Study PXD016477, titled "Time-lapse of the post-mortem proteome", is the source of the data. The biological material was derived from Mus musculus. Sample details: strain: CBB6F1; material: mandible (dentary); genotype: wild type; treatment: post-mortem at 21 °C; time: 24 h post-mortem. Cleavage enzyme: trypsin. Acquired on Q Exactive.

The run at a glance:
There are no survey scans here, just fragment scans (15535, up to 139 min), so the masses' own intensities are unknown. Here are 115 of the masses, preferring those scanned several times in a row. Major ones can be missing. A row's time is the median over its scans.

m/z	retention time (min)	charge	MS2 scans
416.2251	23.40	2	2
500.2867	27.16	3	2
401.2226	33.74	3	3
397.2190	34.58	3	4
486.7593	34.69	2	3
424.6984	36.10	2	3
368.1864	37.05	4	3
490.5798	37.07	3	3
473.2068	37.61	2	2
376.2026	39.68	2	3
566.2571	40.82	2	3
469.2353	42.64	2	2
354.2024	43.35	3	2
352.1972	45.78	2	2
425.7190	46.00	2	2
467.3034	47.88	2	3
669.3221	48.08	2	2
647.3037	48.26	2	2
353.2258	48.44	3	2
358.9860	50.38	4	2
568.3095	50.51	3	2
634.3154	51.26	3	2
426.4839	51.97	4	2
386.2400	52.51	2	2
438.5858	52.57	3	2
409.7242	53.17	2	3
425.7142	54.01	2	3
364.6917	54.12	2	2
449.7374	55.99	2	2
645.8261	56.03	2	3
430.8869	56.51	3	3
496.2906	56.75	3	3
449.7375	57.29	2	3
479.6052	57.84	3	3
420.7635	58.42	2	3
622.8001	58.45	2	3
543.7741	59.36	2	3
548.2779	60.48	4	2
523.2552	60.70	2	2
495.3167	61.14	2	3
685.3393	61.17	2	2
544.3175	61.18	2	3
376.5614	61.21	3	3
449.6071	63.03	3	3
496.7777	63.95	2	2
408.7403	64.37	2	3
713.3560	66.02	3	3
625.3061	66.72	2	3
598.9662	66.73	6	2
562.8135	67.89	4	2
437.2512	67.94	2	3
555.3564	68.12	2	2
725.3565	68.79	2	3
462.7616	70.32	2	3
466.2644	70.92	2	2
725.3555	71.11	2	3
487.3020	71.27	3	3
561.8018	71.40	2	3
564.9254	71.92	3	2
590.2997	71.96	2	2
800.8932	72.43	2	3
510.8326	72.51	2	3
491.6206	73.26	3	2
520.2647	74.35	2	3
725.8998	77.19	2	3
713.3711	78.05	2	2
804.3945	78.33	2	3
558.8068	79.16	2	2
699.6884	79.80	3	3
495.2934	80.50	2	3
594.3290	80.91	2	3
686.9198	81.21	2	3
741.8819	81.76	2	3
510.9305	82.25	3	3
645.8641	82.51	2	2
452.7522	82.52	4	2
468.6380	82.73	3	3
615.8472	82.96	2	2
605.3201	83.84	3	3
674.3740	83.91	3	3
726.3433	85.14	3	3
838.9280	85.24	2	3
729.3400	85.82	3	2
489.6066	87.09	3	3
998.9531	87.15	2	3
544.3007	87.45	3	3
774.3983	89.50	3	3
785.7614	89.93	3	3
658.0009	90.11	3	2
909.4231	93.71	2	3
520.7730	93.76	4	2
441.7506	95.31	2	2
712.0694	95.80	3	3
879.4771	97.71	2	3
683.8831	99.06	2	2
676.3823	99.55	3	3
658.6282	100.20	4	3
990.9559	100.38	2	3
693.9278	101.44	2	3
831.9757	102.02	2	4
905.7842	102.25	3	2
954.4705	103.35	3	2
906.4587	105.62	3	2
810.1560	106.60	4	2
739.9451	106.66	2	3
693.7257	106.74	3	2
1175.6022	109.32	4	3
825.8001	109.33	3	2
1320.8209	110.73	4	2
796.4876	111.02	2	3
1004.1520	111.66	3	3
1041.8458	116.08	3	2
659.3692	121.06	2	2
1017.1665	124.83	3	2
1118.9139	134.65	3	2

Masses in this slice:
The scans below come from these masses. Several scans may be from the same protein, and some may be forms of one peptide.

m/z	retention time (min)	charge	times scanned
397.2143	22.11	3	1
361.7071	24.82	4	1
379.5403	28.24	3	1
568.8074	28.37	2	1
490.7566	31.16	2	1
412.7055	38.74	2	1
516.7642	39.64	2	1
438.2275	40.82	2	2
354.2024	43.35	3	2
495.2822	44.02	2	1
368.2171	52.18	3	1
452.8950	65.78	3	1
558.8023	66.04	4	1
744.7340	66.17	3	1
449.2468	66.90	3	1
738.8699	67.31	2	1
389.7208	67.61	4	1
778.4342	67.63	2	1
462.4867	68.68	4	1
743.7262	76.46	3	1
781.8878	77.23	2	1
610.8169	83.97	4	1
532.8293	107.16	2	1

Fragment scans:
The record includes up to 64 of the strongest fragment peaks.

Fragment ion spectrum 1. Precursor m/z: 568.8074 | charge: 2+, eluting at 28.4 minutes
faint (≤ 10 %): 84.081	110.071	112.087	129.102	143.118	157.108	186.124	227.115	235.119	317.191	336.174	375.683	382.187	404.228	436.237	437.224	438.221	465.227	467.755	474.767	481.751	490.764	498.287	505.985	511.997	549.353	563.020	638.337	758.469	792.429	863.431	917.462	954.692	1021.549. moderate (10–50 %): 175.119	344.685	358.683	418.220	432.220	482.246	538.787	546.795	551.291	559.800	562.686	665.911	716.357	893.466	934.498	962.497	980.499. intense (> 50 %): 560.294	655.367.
Proposed sequence: RSTHPHFVR
Assignment confidence: 0.99
Source protein: Myosin-1 (Myh1, Q5SX40) (or a close relative)
Annotated peaks:
110.071 → imm H
112.087 → imm R-NH3
157.108 → y1-H2O
175.119 → y1
227.115 → b2-NH3
235.119 → int HP
317.191 → a3
358.683 → b6++
382.187 → int PHF
404.228 → y3-NH3
432.220 → b7++
465.227 → b4-NH3
481.751 → b8++
482.246 → b4
490.764 → y8++
559.800 → p-H2O++
560.294 → p-NH3++
638.337 → y5-NH3
655.367 → y5
716.357 → b6
792.429 → y6
863.431 → b7
893.466 → y7
934.498 → a8
962.497 → b8
980.499 → y8

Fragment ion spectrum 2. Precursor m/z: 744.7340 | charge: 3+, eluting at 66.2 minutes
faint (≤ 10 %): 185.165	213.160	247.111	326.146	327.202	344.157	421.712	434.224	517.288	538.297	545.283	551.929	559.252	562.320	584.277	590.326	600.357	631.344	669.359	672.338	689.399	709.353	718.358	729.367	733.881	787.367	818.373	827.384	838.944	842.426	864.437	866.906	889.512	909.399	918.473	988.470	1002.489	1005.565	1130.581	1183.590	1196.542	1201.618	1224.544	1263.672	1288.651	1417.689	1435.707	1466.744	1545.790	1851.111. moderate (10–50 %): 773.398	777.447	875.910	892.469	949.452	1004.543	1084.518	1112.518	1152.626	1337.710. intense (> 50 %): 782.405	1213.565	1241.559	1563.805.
Proposed sequence: VLNASAIPEGQFIDSKKASEK
Assignment confidence: 0.99
Source protein: Myosin-1 (Myh1, Q5SX40) (or a close relative)
Annotated peaks:
185.165 → a2
213.160 → b2
327.202 → b3
344.157 → int NASA
434.224 → y4
538.297 → b6-H2O
559.252 → int PEGQF
562.320 → y5
669.359 → y12++
672.338 → int PEGQFI
733.881 → y13++
773.398 → y14-H2O++
777.447 → y7
782.405 → y14++
838.944 → y15++
892.469 → y8
1005.565 → y9
1152.626 → y10
1263.672 → y11-NH3
1337.710 → y12
1466.744 → y13
1545.790 → y14-H2O
1563.805 → y14

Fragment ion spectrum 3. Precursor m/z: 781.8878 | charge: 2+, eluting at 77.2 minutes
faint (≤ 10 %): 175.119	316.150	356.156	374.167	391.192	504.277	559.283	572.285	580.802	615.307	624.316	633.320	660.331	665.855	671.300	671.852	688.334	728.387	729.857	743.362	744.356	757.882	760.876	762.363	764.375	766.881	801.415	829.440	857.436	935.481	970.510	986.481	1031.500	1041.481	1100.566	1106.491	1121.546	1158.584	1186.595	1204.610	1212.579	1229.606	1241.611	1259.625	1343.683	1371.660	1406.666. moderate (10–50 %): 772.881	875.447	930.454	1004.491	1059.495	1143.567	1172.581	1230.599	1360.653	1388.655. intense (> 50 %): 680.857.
Proposed sequence: SDLSRELEEISER
Assignment confidence: 0.99
Source protein: Myosin-1 (Myh1, Q5SX40) (or a close relative)
Annotated peaks:
175.119 → y1
316.150 → b3
374.167 → y3-NH3
391.192 → y3
504.277 → y4
559.283 → b5
572.285 → y9-NH3++
580.802 → y9++
615.307 → y5-H2O
624.316 → y10++
633.320 → y5
671.300 → b6-NH3
671.852 → y11-H2O++
680.857 → y11++
729.857 → y12-NH3++
744.356 → y6-H2O
762.363 → y6
772.881 → p-H2O++
801.415 → b7
857.436 → y7-H2O
875.447 → y7
930.454 → b8
986.481 → y8-H2O
1004.491 → y8
1031.500 → a9
1041.481 → b9-H2O
1059.495 → b9
1143.567 → y9-NH3
1172.581 → b10
1229.606 → y10-H2O
1230.599 → y10-NH3
1241.611 → b11-H2O
1343.683 → y11-NH3
1360.653 → a12
1388.655 → b12

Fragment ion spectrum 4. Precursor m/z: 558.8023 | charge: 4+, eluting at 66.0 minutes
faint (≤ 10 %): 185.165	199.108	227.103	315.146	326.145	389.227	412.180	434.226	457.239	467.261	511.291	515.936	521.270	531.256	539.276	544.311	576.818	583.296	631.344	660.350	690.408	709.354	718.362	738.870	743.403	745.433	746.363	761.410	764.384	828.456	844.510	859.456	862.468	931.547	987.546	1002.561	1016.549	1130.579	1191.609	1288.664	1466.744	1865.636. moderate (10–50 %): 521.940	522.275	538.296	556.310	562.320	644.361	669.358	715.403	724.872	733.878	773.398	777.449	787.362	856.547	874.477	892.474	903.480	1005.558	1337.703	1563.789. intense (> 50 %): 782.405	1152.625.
Same neutral mass as scan 2, in a different charge state and at about the same time. Recurring here: scan 2's y8, y9, y10, y12, y12++, y13, y13++ and y14++.
Proposed sequence: VLNASAIPEGQFIDSKKASEK
Assignment confidence: 0.99
Source protein: Myosin-1 (Myh1, Q5SX40) (or a close relative)
Annotated peaks:
185.165 → a2
199.108 → int PE-CO
227.103 → int PE
389.227 → y7++
412.180 → int PEGQ
434.226 → y4
467.261 → b5-H2O
521.940 → y14+++
522.275 → y14+++ iso1
538.296 → b6-H2O
544.311 → y5-H2O
556.310 → b6
562.320 → y5
576.818 → y10++
660.350 → y12-H2O++
669.358 → y12++
724.872 → y13-H2O++
733.878 → y13++
773.398 → y14-H2O++
777.449 → y7
782.405 → y14++
892.474 → y8
987.546 → y9-H2O
1005.558 → y9
1152.625 → y10
1337.703 → y12
1466.744 → y13

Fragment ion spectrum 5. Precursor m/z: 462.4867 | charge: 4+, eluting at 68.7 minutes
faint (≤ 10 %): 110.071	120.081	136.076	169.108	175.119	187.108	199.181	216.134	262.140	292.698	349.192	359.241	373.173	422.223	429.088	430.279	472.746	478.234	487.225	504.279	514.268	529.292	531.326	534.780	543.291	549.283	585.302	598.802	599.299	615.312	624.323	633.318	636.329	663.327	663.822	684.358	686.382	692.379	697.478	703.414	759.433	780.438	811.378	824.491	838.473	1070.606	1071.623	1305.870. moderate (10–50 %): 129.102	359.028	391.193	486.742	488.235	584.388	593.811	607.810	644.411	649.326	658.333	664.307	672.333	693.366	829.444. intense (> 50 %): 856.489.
Against scan 3, the neutral mass is about 284.16 Da heavier. The peaks in common include that scan's y1, y3, y4, y5 and y10++.
Proposed sequence: QRSDLSRELEEISER
Assignment confidence: 0.99
Source protein: Myosin-1 (Myh1, Q5SX40) (or a close relative)
Annotated peaks:
175.119 → y1
373.173 → y6-NH3++
391.193 → y3
422.223 → b7++
478.234 → b8-NH3++
486.742 → b8++
487.225 → b4
504.279 → y4
534.780 → b9-NH3++
543.291 → b9++
598.802 → b10-H2O++
599.299 → b10-NH3++
607.810 → b10++
615.312 → y5-H2O
624.323 → y10++
633.318 → y5
663.327 → b11-H2O++
663.822 → b11-NH3++
672.333 → b11++

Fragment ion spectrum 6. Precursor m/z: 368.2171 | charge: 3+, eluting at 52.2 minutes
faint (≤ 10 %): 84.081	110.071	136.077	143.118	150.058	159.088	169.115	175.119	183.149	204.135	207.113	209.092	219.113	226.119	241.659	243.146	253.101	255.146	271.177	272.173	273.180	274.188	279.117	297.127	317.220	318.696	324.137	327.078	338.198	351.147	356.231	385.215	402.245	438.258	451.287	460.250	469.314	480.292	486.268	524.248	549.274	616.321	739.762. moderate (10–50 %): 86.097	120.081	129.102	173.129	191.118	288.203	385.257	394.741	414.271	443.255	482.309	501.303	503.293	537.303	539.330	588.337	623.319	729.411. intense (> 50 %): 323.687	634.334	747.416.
Proposed sequence: LNKLMTNLR
Assignment confidence: 0.99
Source protein: Myosin-1 (Myh1, Q5SX40) (or a close relative)
Annotated peaks:
84.081 → imm K-NH3
86.097 → imm L/I
175.119 → y1
243.146 → y4-H2O++
271.177 → y2-NH3
288.203 → y2
356.231 → b3
385.215 → y3-NH3
402.245 → y3
438.258 → y7++
469.314 → b4
486.268 → y4-NH3
503.293 → y4
616.321 → y5-H2O
634.334 → y5
729.411 → y6-H2O
747.416 → y6

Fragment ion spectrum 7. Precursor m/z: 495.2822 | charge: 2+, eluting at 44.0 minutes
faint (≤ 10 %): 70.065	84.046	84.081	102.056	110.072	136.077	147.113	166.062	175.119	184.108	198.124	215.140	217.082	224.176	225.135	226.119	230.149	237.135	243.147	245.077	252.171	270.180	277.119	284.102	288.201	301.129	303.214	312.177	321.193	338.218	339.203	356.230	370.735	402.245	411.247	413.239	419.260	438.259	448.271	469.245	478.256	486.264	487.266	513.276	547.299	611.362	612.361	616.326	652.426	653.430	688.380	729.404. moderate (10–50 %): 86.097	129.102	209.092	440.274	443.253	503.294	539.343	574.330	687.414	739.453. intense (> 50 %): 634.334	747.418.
Against scan 6, the neutral mass is about 113.08 Da lighter. The peaks in common include scan 6's y1, y2, y3, y4, y5, y6 and y7++. Shifted by that mass: scan 6's b3 to 243.147 (b2 here), b4 to 356.230 (b3 here).
Proposed sequence: NKLMTNLR
Assignment confidence: 0.99
Source protein: Myosin-1 (Myh1, Q5SX40) (or a close relative)
Annotated peaks:
84.081 → imm K-NH3
86.097 → imm L/I
175.119 → y1
225.135 → b2-H2O
226.119 → b2-NH3
243.147 → b2
288.201 → y2
338.218 → b3-H2O
339.203 → b3-NH3
356.230 → b3
402.245 → y3
438.259 → y7++
486.264 → y4-NH3
487.266 → b4
503.294 → y4
616.326 → y5-H2O
634.334 → y5
729.404 → y6-H2O
747.418 → y6

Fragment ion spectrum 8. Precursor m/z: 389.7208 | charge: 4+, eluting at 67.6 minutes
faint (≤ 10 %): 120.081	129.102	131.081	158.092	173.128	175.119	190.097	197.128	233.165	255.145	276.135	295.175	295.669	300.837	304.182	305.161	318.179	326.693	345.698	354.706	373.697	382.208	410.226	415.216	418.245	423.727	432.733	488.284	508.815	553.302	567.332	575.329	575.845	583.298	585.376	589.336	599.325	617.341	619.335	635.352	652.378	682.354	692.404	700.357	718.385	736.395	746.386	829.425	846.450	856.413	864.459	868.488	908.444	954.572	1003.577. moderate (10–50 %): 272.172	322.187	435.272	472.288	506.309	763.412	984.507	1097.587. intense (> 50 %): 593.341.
Proposed sequence: KKGSSFQTVSALFR
Assignment confidence: 0.99
Source protein: Myosin-1 (Myh1, Q5SX40) (or a close relative)
Annotated peaks:
120.081 → imm F
129.102 → b2++
158.092 → y1-NH3
175.119 → y1
255.145 → b7+++
276.135 → int FQ
305.161 → y2-NH3
318.179 → b6++
322.187 → y2
373.697 → b7-NH3++
382.208 → b7++
418.245 → y3-NH3
423.727 → b8-H2O++
432.733 → b8++
435.272 → y3
488.284 → b5
506.309 → y4
575.329 → y5-H2O
593.341 → y5
617.341 → b6-H2O
635.352 → b6
692.404 → y6
746.386 → b7-NH3
763.412 → b7
846.450 → b8-H2O
864.459 → b8

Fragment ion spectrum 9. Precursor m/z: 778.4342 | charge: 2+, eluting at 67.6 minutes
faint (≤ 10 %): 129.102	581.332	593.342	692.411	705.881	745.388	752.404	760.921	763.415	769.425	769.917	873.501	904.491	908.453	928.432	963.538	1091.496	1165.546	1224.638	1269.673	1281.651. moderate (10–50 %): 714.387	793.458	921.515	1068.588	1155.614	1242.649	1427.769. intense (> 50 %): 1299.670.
Same neutral mass as scan 8, in a different charge state and at about the same time. Recurring here: that scan's b7, y5 and y6.
Proposed sequence: KKGSSFQTVSALFR
Assignment confidence: 0.99
Source protein: Myosin-1 (Myh1, Q5SX40) (or a close relative)
Annotated peaks:
593.342 → y5
692.411 → y6
705.881 → y13-NH3++
714.387 → y13++
763.415 → b7
769.425 → p-H2O++
769.917 → p-NH3++
793.458 → y7
904.491 → y8-NH3
921.515 → y8
963.538 → b9
1068.588 → y9
1155.614 → y10
1224.638 → y11-H2O
1242.649 → y11
1281.651 → y12-H2O
1299.670 → y12
1427.769 → y13

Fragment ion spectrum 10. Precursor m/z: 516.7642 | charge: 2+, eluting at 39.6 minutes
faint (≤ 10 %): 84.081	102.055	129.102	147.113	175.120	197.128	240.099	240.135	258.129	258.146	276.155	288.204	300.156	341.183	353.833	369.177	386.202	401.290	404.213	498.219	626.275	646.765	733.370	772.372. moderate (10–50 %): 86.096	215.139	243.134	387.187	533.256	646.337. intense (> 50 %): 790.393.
Proposed sequence: LEGSLEQEK
Assignment confidence: 0.99
Source protein: Myosin-1 (Myh1, Q5SX40) (or a close relative)
Annotated peaks:
84.081 → imm K-NH3
86.096 → imm L/I
102.055 → imm E
129.102 → y1-H2O
147.113 → y1
215.139 → a2
243.134 → b2
258.129 → y4-H2O++
258.146 → y2-H2O
276.155 → y2
300.156 → b3
369.177 → b4-H2O
386.202 → y3-H2O
387.187 → b4
404.213 → y3
533.256 → y4
646.337 → y5
733.370 → y6
790.393 → y7

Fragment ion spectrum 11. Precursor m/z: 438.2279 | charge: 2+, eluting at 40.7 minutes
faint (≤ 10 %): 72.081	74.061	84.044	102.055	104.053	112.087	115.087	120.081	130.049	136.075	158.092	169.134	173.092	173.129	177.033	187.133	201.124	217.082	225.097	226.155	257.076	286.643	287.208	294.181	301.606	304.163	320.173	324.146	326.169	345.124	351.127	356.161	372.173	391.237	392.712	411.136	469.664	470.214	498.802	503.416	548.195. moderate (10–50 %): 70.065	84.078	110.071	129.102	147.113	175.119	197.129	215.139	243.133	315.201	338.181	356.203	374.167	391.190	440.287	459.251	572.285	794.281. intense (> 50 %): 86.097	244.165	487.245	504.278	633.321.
Proposed sequence: LEEISER
Assignment confidence: 0.50
Other contenders: LEELSER (0.45)
Source protein: Myosin-1 (Myh1, Q5SX40) (or a close relative)
Annotated peaks under the best match:
84.044 → imm E-H2O
86.097 → imm L/I
102.055 → imm E
112.087 → imm R-NH3
158.092 → y1-NH3
173.129 → int IS-CO
175.119 → y1
201.124 → int IS
215.139 → a2
217.082 → int SE
243.133 → b2
304.163 → y2
372.173 → b3
374.167 → y3-NH3
391.190 → y3
487.245 → y4-NH3
504.278 → y4
572.285 → b5
633.321 → y5

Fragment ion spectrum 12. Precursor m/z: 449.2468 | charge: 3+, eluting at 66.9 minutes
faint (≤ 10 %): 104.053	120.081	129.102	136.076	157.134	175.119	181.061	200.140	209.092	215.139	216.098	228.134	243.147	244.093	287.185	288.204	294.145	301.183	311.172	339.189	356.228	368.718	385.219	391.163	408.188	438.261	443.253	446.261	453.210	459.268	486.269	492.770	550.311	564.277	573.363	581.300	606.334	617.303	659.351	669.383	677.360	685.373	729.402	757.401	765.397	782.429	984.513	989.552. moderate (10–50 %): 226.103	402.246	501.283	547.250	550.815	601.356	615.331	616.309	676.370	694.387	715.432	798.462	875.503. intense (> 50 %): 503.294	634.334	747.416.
Relative to scan 6, the neutral mass is about 243.09 Da heavier. The peaks in common include that scan's y1, y2, y3, y4, y5, y6 and y7++.
Proposed sequence: ENLNKLMTNLR
Assignment confidence: 0.99
Source protein: Myosin-1 (Myh1, Q5SX40) (or a close relative)
Annotated peaks:
104.053 → imm M
175.119 → y1
200.140 → int NL-CO
216.098 → a2
228.134 → int NL
243.147 → y4-H2O++
244.093 → b2
288.204 → y2
356.228 → int LNK
385.219 → y3-NH3
402.246 → y3
438.261 → y7++
453.210 → b4-H2O
486.269 → y4-NH3
503.294 → y4
581.300 → b5-H2O
617.303 → y5-NH3
634.334 → y5
694.387 → b6-H2O
729.402 → y6-H2O
747.416 → y6
989.552 → y8

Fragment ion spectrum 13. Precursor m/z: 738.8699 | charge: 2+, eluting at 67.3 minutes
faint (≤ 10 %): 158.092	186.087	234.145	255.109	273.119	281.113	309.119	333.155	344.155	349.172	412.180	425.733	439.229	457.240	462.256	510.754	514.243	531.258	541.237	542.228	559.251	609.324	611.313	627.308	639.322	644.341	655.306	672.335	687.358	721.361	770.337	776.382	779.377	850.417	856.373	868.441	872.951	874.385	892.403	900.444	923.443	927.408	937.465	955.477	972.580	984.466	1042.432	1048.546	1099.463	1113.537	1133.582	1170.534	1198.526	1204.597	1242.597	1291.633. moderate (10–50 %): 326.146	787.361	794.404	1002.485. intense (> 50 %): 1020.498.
Proposed sequence: NASAIPEGQFIDSK
Assignment confidence: 0.99
Source protein: Myosin-1 (Myh1, Q5SX40) (or a close relative)
Annotated peaks:
158.092 → a2
186.087 → b2
234.145 → y2
255.109 → b3-H2O
273.119 → b3
326.146 → b4-H2O
333.155 → int GQF
344.155 → b4
349.172 → y3
412.180 → int PEGQ
439.229 → b5-H2O
457.240 → b5
462.256 → y4
510.754 → y9++
559.251 → int PEGQF
609.324 → y5
672.335 → int PEGQFI
794.404 → y7
923.443 → y8
1002.485 → y9-H2O
1020.498 → y9
1133.582 → y10

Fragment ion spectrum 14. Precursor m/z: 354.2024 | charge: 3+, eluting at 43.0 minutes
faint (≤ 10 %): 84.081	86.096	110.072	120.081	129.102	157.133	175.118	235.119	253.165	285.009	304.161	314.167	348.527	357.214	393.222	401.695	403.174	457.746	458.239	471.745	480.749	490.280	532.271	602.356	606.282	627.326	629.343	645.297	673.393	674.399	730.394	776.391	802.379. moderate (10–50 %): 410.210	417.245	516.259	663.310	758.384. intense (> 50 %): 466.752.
Proposed sequence: KLRMDLER
Assignment confidence: 0.50
Other contenders: KIRMDLER (0.50)
Source protein: Myosin-1 (Myh1, Q5SX40) (or a close relative)
Annotated peaks under the best match:
84.081 → imm K-NH3
86.096 → imm L/I
175.118 → y1
304.161 → y2
314.167 → b5-NH3++
348.527 → p-NH3+++
401.695 → y6-NH3++
403.174 → int RMD
410.210 → y6++
417.245 → y3
457.746 → y7-H2O++
458.239 → y7-NH3++
466.752 → y7++
516.259 → int LRMD
532.271 → y4
627.326 → b5-NH3
645.297 → y5-H2O
663.310 → y5
802.379 → y6-NH3

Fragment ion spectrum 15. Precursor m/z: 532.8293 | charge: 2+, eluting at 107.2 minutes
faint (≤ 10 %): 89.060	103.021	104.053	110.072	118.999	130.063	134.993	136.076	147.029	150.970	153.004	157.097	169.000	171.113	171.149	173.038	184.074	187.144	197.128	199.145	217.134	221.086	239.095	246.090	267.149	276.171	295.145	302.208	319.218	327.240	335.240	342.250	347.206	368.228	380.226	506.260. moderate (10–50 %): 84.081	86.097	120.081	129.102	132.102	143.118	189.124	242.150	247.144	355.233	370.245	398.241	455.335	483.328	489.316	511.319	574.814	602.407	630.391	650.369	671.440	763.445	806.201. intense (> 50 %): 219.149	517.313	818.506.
Proposed sequence: VFFKAGLLGL
Assignment confidence: 0.80
Other contenders: VFFKAGLLGI (0.20)
Source protein: Myosin-1 (Myh1, Q5SX40) (or a close relative)
Annotated peaks under the best match:
84.081 → imm K-NH3
86.097 → imm L/I
120.081 → imm F
132.102 → y1
171.113 → y2-H2O
189.124 → y2
219.149 → a2
242.150 → int AGL
247.144 → b2
267.149 → int FF-CO
276.171 → int FK
295.145 → int FF
302.208 → y3
347.206 → int FKA
355.233 → int AGLL
370.245 → int KAGL
650.369 → b6
671.440 → y7
763.445 → b7
818.506 → y8

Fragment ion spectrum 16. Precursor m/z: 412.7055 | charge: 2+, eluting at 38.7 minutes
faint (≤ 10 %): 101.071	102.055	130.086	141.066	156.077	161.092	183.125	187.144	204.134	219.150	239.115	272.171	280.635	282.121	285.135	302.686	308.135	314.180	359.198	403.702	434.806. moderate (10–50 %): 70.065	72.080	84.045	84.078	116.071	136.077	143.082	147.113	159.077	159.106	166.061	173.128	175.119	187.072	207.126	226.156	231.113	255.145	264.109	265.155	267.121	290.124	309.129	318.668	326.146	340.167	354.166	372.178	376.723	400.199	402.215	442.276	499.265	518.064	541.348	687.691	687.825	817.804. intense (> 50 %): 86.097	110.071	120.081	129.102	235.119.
Proposed sequence: STHPHFV
Assignment confidence: 0.95
Source protein: Myosin-1 (Myh1, Q5SX40) (or a close relative)
Annotated peaks:
70.065 → imm P
72.080 → imm V
110.071 → imm H
120.081 → imm F
161.092 → a2
265.155 → y2
280.635 → b5++
308.135 → b3-H2O
318.668 → y5++
326.146 → b3
354.166 → b6++
372.178 → int HPH
402.215 → y3
403.702 → p-H2O++
499.265 → y4

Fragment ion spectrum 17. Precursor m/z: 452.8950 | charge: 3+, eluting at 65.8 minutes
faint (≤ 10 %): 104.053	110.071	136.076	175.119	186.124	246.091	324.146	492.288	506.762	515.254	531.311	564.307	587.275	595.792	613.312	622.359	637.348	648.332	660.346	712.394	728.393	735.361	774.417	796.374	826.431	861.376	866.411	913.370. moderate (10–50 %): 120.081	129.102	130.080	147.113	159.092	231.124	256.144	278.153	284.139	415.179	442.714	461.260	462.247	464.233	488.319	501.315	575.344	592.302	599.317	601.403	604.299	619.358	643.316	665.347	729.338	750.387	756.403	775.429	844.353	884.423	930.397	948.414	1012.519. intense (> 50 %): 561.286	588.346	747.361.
Proposed sequence: MNVKHWPWMK
Assignment confidence: 0.99
Source protein: Myosin-1 (Myh1, Q5SX40) (or a close relative)
Annotated peaks:
104.053 → imm M
110.071 → imm H
129.102 → y1-H2O
147.113 → y1
159.092 → imm W
246.091 → b2
278.153 → y2
415.179 → int PWM
442.714 → y6++
464.233 → y3
506.762 → y7++
561.286 → y4
592.302 → b5-H2O
613.312 → y9++
747.361 → y5
884.423 → y6
1012.519 → y7

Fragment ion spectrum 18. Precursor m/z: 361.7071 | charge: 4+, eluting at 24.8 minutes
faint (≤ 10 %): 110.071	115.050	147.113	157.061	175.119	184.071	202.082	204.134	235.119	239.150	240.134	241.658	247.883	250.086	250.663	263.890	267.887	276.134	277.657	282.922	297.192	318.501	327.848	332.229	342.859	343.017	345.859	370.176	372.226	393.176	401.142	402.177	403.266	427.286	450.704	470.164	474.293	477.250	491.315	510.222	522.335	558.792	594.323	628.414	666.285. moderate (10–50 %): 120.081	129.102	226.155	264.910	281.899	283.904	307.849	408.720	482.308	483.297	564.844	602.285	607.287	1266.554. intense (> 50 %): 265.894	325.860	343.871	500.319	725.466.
Proposed sequence: SNNFQKPKPAKGK
Assignment confidence: 0.99
Source protein: Myosin-1 (Myh1, Q5SX40) (or a close relative)
Annotated peaks:
120.081 → imm F
129.102 → y1-H2O
147.113 → y1
184.071 → b2-H2O
202.082 → b2
204.134 → y2
250.663 → y5++
297.192 → int KPA
332.229 → y3
403.266 → y4
427.286 → y8++
482.308 → int QKPK
483.297 → y5-NH3
491.315 → y9++
500.319 → y5
564.844 → y10++
628.414 → y6
725.466 → y7

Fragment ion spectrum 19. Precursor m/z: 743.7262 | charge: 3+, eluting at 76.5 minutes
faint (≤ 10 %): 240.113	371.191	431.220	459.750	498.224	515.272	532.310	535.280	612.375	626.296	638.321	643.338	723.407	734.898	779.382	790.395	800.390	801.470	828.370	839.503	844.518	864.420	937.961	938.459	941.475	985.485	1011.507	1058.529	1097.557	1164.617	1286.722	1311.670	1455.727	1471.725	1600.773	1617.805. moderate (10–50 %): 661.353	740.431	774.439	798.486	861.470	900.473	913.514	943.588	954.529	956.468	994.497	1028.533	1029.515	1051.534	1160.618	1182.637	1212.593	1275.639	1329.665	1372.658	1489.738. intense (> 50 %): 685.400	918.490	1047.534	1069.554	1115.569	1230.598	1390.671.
Proposed sequence: IKLEQQVDDLEGSLEQEKK
Assignment confidence: 0.99
Source protein: Myosin-1 (Myh1, Q5SX40) (or a close relative)
Annotated peaks:
371.191 → int LEQ
459.750 → y8++
532.310 → y4
535.280 → b9++
612.375 → b5
638.321 → y11++
643.338 → y5-H2O
661.353 → y5
723.407 → b6-NH3
740.431 → b6
774.439 → y6
800.390 → y14-H2O++
839.503 → b7
861.470 → y7
864.420 → y15-H2O++
900.473 → y8-H2O
918.490 → y8
937.961 → y16++
938.459 → y16++ iso1
954.529 → b8
985.485 → y17-H2O++
994.497 → y17++
1029.515 → y9-H2O
1047.534 → y9
1051.534 → b9-H2O
1069.554 → b9
1160.618 → y10
1164.617 → b10-H2O
1182.637 → b10
1275.639 → y11
1311.670 → b11
1372.658 → y12-H2O
1390.671 → y12
1455.727 → b13
1471.725 → y13-H2O
1489.738 → y13
1600.773 → y14-NH3
1617.805 → y14

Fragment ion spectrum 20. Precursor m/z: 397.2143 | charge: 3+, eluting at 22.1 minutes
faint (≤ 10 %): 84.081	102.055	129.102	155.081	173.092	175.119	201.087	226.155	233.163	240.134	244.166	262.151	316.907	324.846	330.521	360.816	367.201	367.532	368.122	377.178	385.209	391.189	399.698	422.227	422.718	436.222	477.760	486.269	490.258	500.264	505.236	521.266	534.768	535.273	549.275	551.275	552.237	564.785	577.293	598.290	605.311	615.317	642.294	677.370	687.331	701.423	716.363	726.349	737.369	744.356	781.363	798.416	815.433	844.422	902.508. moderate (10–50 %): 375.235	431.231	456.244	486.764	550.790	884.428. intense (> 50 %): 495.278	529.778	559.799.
Proposed sequence: AEKQRSDLSR
Assignment confidence: 0.99
Source protein: Myosin-1 (Myh1, Q5SX40) (or a close relative)
Annotated peaks:
84.081 → imm K-NH3
102.055 → imm E
173.092 → a2
175.119 → y1
201.087 → b2
262.151 → y2
330.521 → y8+++
367.201 → y6++
375.235 → y3
422.227 → y7-H2O++
422.718 → y7-NH3++
431.231 → y7++
486.269 → y8-H2O++
486.764 → y8-NH3++
490.258 → y4
495.278 → y8++
550.790 → y9-H2O++
559.799 → y9++
577.293 → y5
716.363 → y6-NH3
844.422 → y7-NH3

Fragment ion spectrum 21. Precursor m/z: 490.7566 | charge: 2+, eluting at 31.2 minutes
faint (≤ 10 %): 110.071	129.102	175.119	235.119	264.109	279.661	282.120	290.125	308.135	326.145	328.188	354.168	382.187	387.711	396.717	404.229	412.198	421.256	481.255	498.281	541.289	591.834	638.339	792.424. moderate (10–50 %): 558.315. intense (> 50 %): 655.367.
Against scan 1, the neutral mass is about 156.10 Da lighter. The peaks in common include scan 1's y1, y5 and y6. Moved by the same mass, divided by the ion's charge: that scan's b4 to 326.145 (b3 here), b7++ to 354.168 (b6++ here).
Proposed sequence: STHPHFVR
Assignment confidence: 0.99
Source protein: Myosin-1 (Myh1, Q5SX40) (or a close relative)
Annotated peaks:
110.071 → imm H
175.119 → y1
235.119 → int HP
279.661 → y4++
308.135 → b3-H2O
326.145 → b3
328.188 → y5++
354.168 → b6++
382.187 → int PHF
396.717 → y6++
404.229 → y3-NH3
421.256 → y3
481.255 → int PHFV
541.289 → y4-NH3
558.315 → y4
638.339 → y5-NH3
655.367 → y5
792.424 → y6

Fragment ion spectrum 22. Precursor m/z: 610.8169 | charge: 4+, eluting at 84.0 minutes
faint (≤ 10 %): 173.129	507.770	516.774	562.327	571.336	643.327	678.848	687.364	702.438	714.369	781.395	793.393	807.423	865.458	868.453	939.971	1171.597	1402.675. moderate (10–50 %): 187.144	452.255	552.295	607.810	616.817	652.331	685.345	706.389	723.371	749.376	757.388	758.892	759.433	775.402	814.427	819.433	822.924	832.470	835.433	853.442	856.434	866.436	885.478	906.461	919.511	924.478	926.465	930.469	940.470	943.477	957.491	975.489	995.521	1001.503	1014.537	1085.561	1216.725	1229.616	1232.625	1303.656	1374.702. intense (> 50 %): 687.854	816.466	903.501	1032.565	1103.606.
Proposed sequence: TLAYLFSGAAAAAEAESGGGGGKKGAK
Assignment confidence: 0.99
Source protein: Myosin-1 (Myh1, Q5SX40)
Annotated peaks:
187.144 → a2
452.255 → y11++
507.770 → y12-H2O++
516.774 → y12++
552.295 → y13++
562.327 → b5
607.810 → y14-H2O++
616.817 → y14++
643.327 → y15-H2O++
652.331 → y15++
678.848 → y16-H2O++
687.854 → y16++
714.369 → y17-H2O++
723.371 → y17++
758.892 → y18++
816.466 → y10
822.924 → y20++
835.433 → b8-H2O
853.442 → b8
866.436 → y21++
903.501 → y11
924.478 → b9
939.971 → y22++
940.470 → y22++ iso1
995.521 → b10
1014.537 → y12-H2O
1085.561 → y13-H2O
1232.625 → y14
1303.656 → y15
1374.702 → y16

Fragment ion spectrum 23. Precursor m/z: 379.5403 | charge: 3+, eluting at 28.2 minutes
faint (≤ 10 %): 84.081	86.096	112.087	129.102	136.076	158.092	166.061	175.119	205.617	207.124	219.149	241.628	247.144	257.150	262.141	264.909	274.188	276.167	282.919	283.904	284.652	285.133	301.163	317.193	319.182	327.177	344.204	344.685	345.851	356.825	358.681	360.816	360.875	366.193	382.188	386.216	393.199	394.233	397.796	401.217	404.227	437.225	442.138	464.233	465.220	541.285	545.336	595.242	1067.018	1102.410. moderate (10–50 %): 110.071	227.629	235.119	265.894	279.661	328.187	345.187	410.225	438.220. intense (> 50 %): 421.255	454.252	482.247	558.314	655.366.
The same neutral mass as scan 1, in a different charge state and at about the same time. Shared peaks include that scan's b4, b6++, y1 and y5.
Proposed sequence: RSTHPHFVR
Assignment confidence: 0.99
Source protein: Myosin-1 (Myh1, Q5SX40) (or a close relative)
Annotated peaks:
110.071 → imm H
112.087 → imm R-NH3
158.092 → y1-NH3
175.119 → y1
207.124 → int HP-CO
219.149 → int FV-CO
235.119 → int HP
241.628 → b4++
247.144 → int FV
274.188 → y2
279.661 → y4++
285.133 → int HF
317.193 → a3
327.177 → b3-H2O
328.187 → y5++
345.187 → b3
358.681 → b6++
382.188 → int PHF
404.227 → y3-NH3
421.255 → y3
454.252 → a4
464.233 → b4-H2O
465.220 → b4-NH3
482.247 → b4
541.285 → y4-NH3
558.314 → y4
655.366 → y5

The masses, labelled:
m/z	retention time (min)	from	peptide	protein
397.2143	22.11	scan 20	AEKQRSDLSR	Myh1 (or a close relative)
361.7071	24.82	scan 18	SNNFQKPKPAKGK	Myh1 (or a close relative)
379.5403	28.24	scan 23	RSTHPHFVR	Myh1 (or a close relative)
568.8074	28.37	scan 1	RSTHPHFVR	Myh1 (or a close relative)
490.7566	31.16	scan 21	STHPHFVR	Myh1 (or a close relative)
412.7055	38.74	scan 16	STHPHFV	Myh1 (or a close relative)
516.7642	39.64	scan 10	LEGSLEQEK	Myh1 (or a close relative)
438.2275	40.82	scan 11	LEEISER (I or L uncertain)	Myh1 (or a close relative)
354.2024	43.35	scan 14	KLRMDLER (I or L uncertain)	Myh1 (or a close relative)
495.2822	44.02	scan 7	NKLMTNLR	Myh1 (or a close relative)
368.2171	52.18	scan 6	LNKLMTNLR	Myh1 (or a close relative)
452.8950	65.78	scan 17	MNVKHWPWMK	Myh1 (or a close relative)
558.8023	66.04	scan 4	VLNASAIPEGQFIDSKKASEK	Myh1 (or a close relative)
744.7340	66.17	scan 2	VLNASAIPEGQFIDSKKASEK	Myh1 (or a close relative)
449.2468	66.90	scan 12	ENLNKLMTNLR	Myh1 (or a close relative)
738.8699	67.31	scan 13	NASAIPEGQFIDSK	Myh1 (or a close relative)
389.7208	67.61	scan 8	KKGSSFQTVSALFR	Myh1 (or a close relative)
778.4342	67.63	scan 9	KKGSSFQTVSALFR	Myh1 (or a close relative)
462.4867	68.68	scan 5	QRSDLSRELEEISER	Myh1 (or a close relative)
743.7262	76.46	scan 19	IKLEQQVDDLEGSLEQEKK	Myh1 (or a close relative)
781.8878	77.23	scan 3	SDLSRELEEISER	Myh1 (or a close relative)
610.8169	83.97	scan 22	TLAYLFSGAAAAAEAESGGGGGKKGAK	Myh1
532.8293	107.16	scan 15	VFFKAGLLGL (I or L uncertain)	Myh1 (or a close relative)

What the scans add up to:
- Scans 1, 2, 3, 4, 5, 6, 7, 8, 9, 10, 11, 12, 13, 14, 15, 16, 17, 18, 19, 20, 21, 22 and 23: 20 peptides of Myosin-1 (Myh1, Q5SX40). These scans cover residues 563-575, 619-678, 731-751, 770-779, 829-838, 1032-1057 and 1139-1156 of its 1942 residues. 19 of the peptides could also come from a close relative.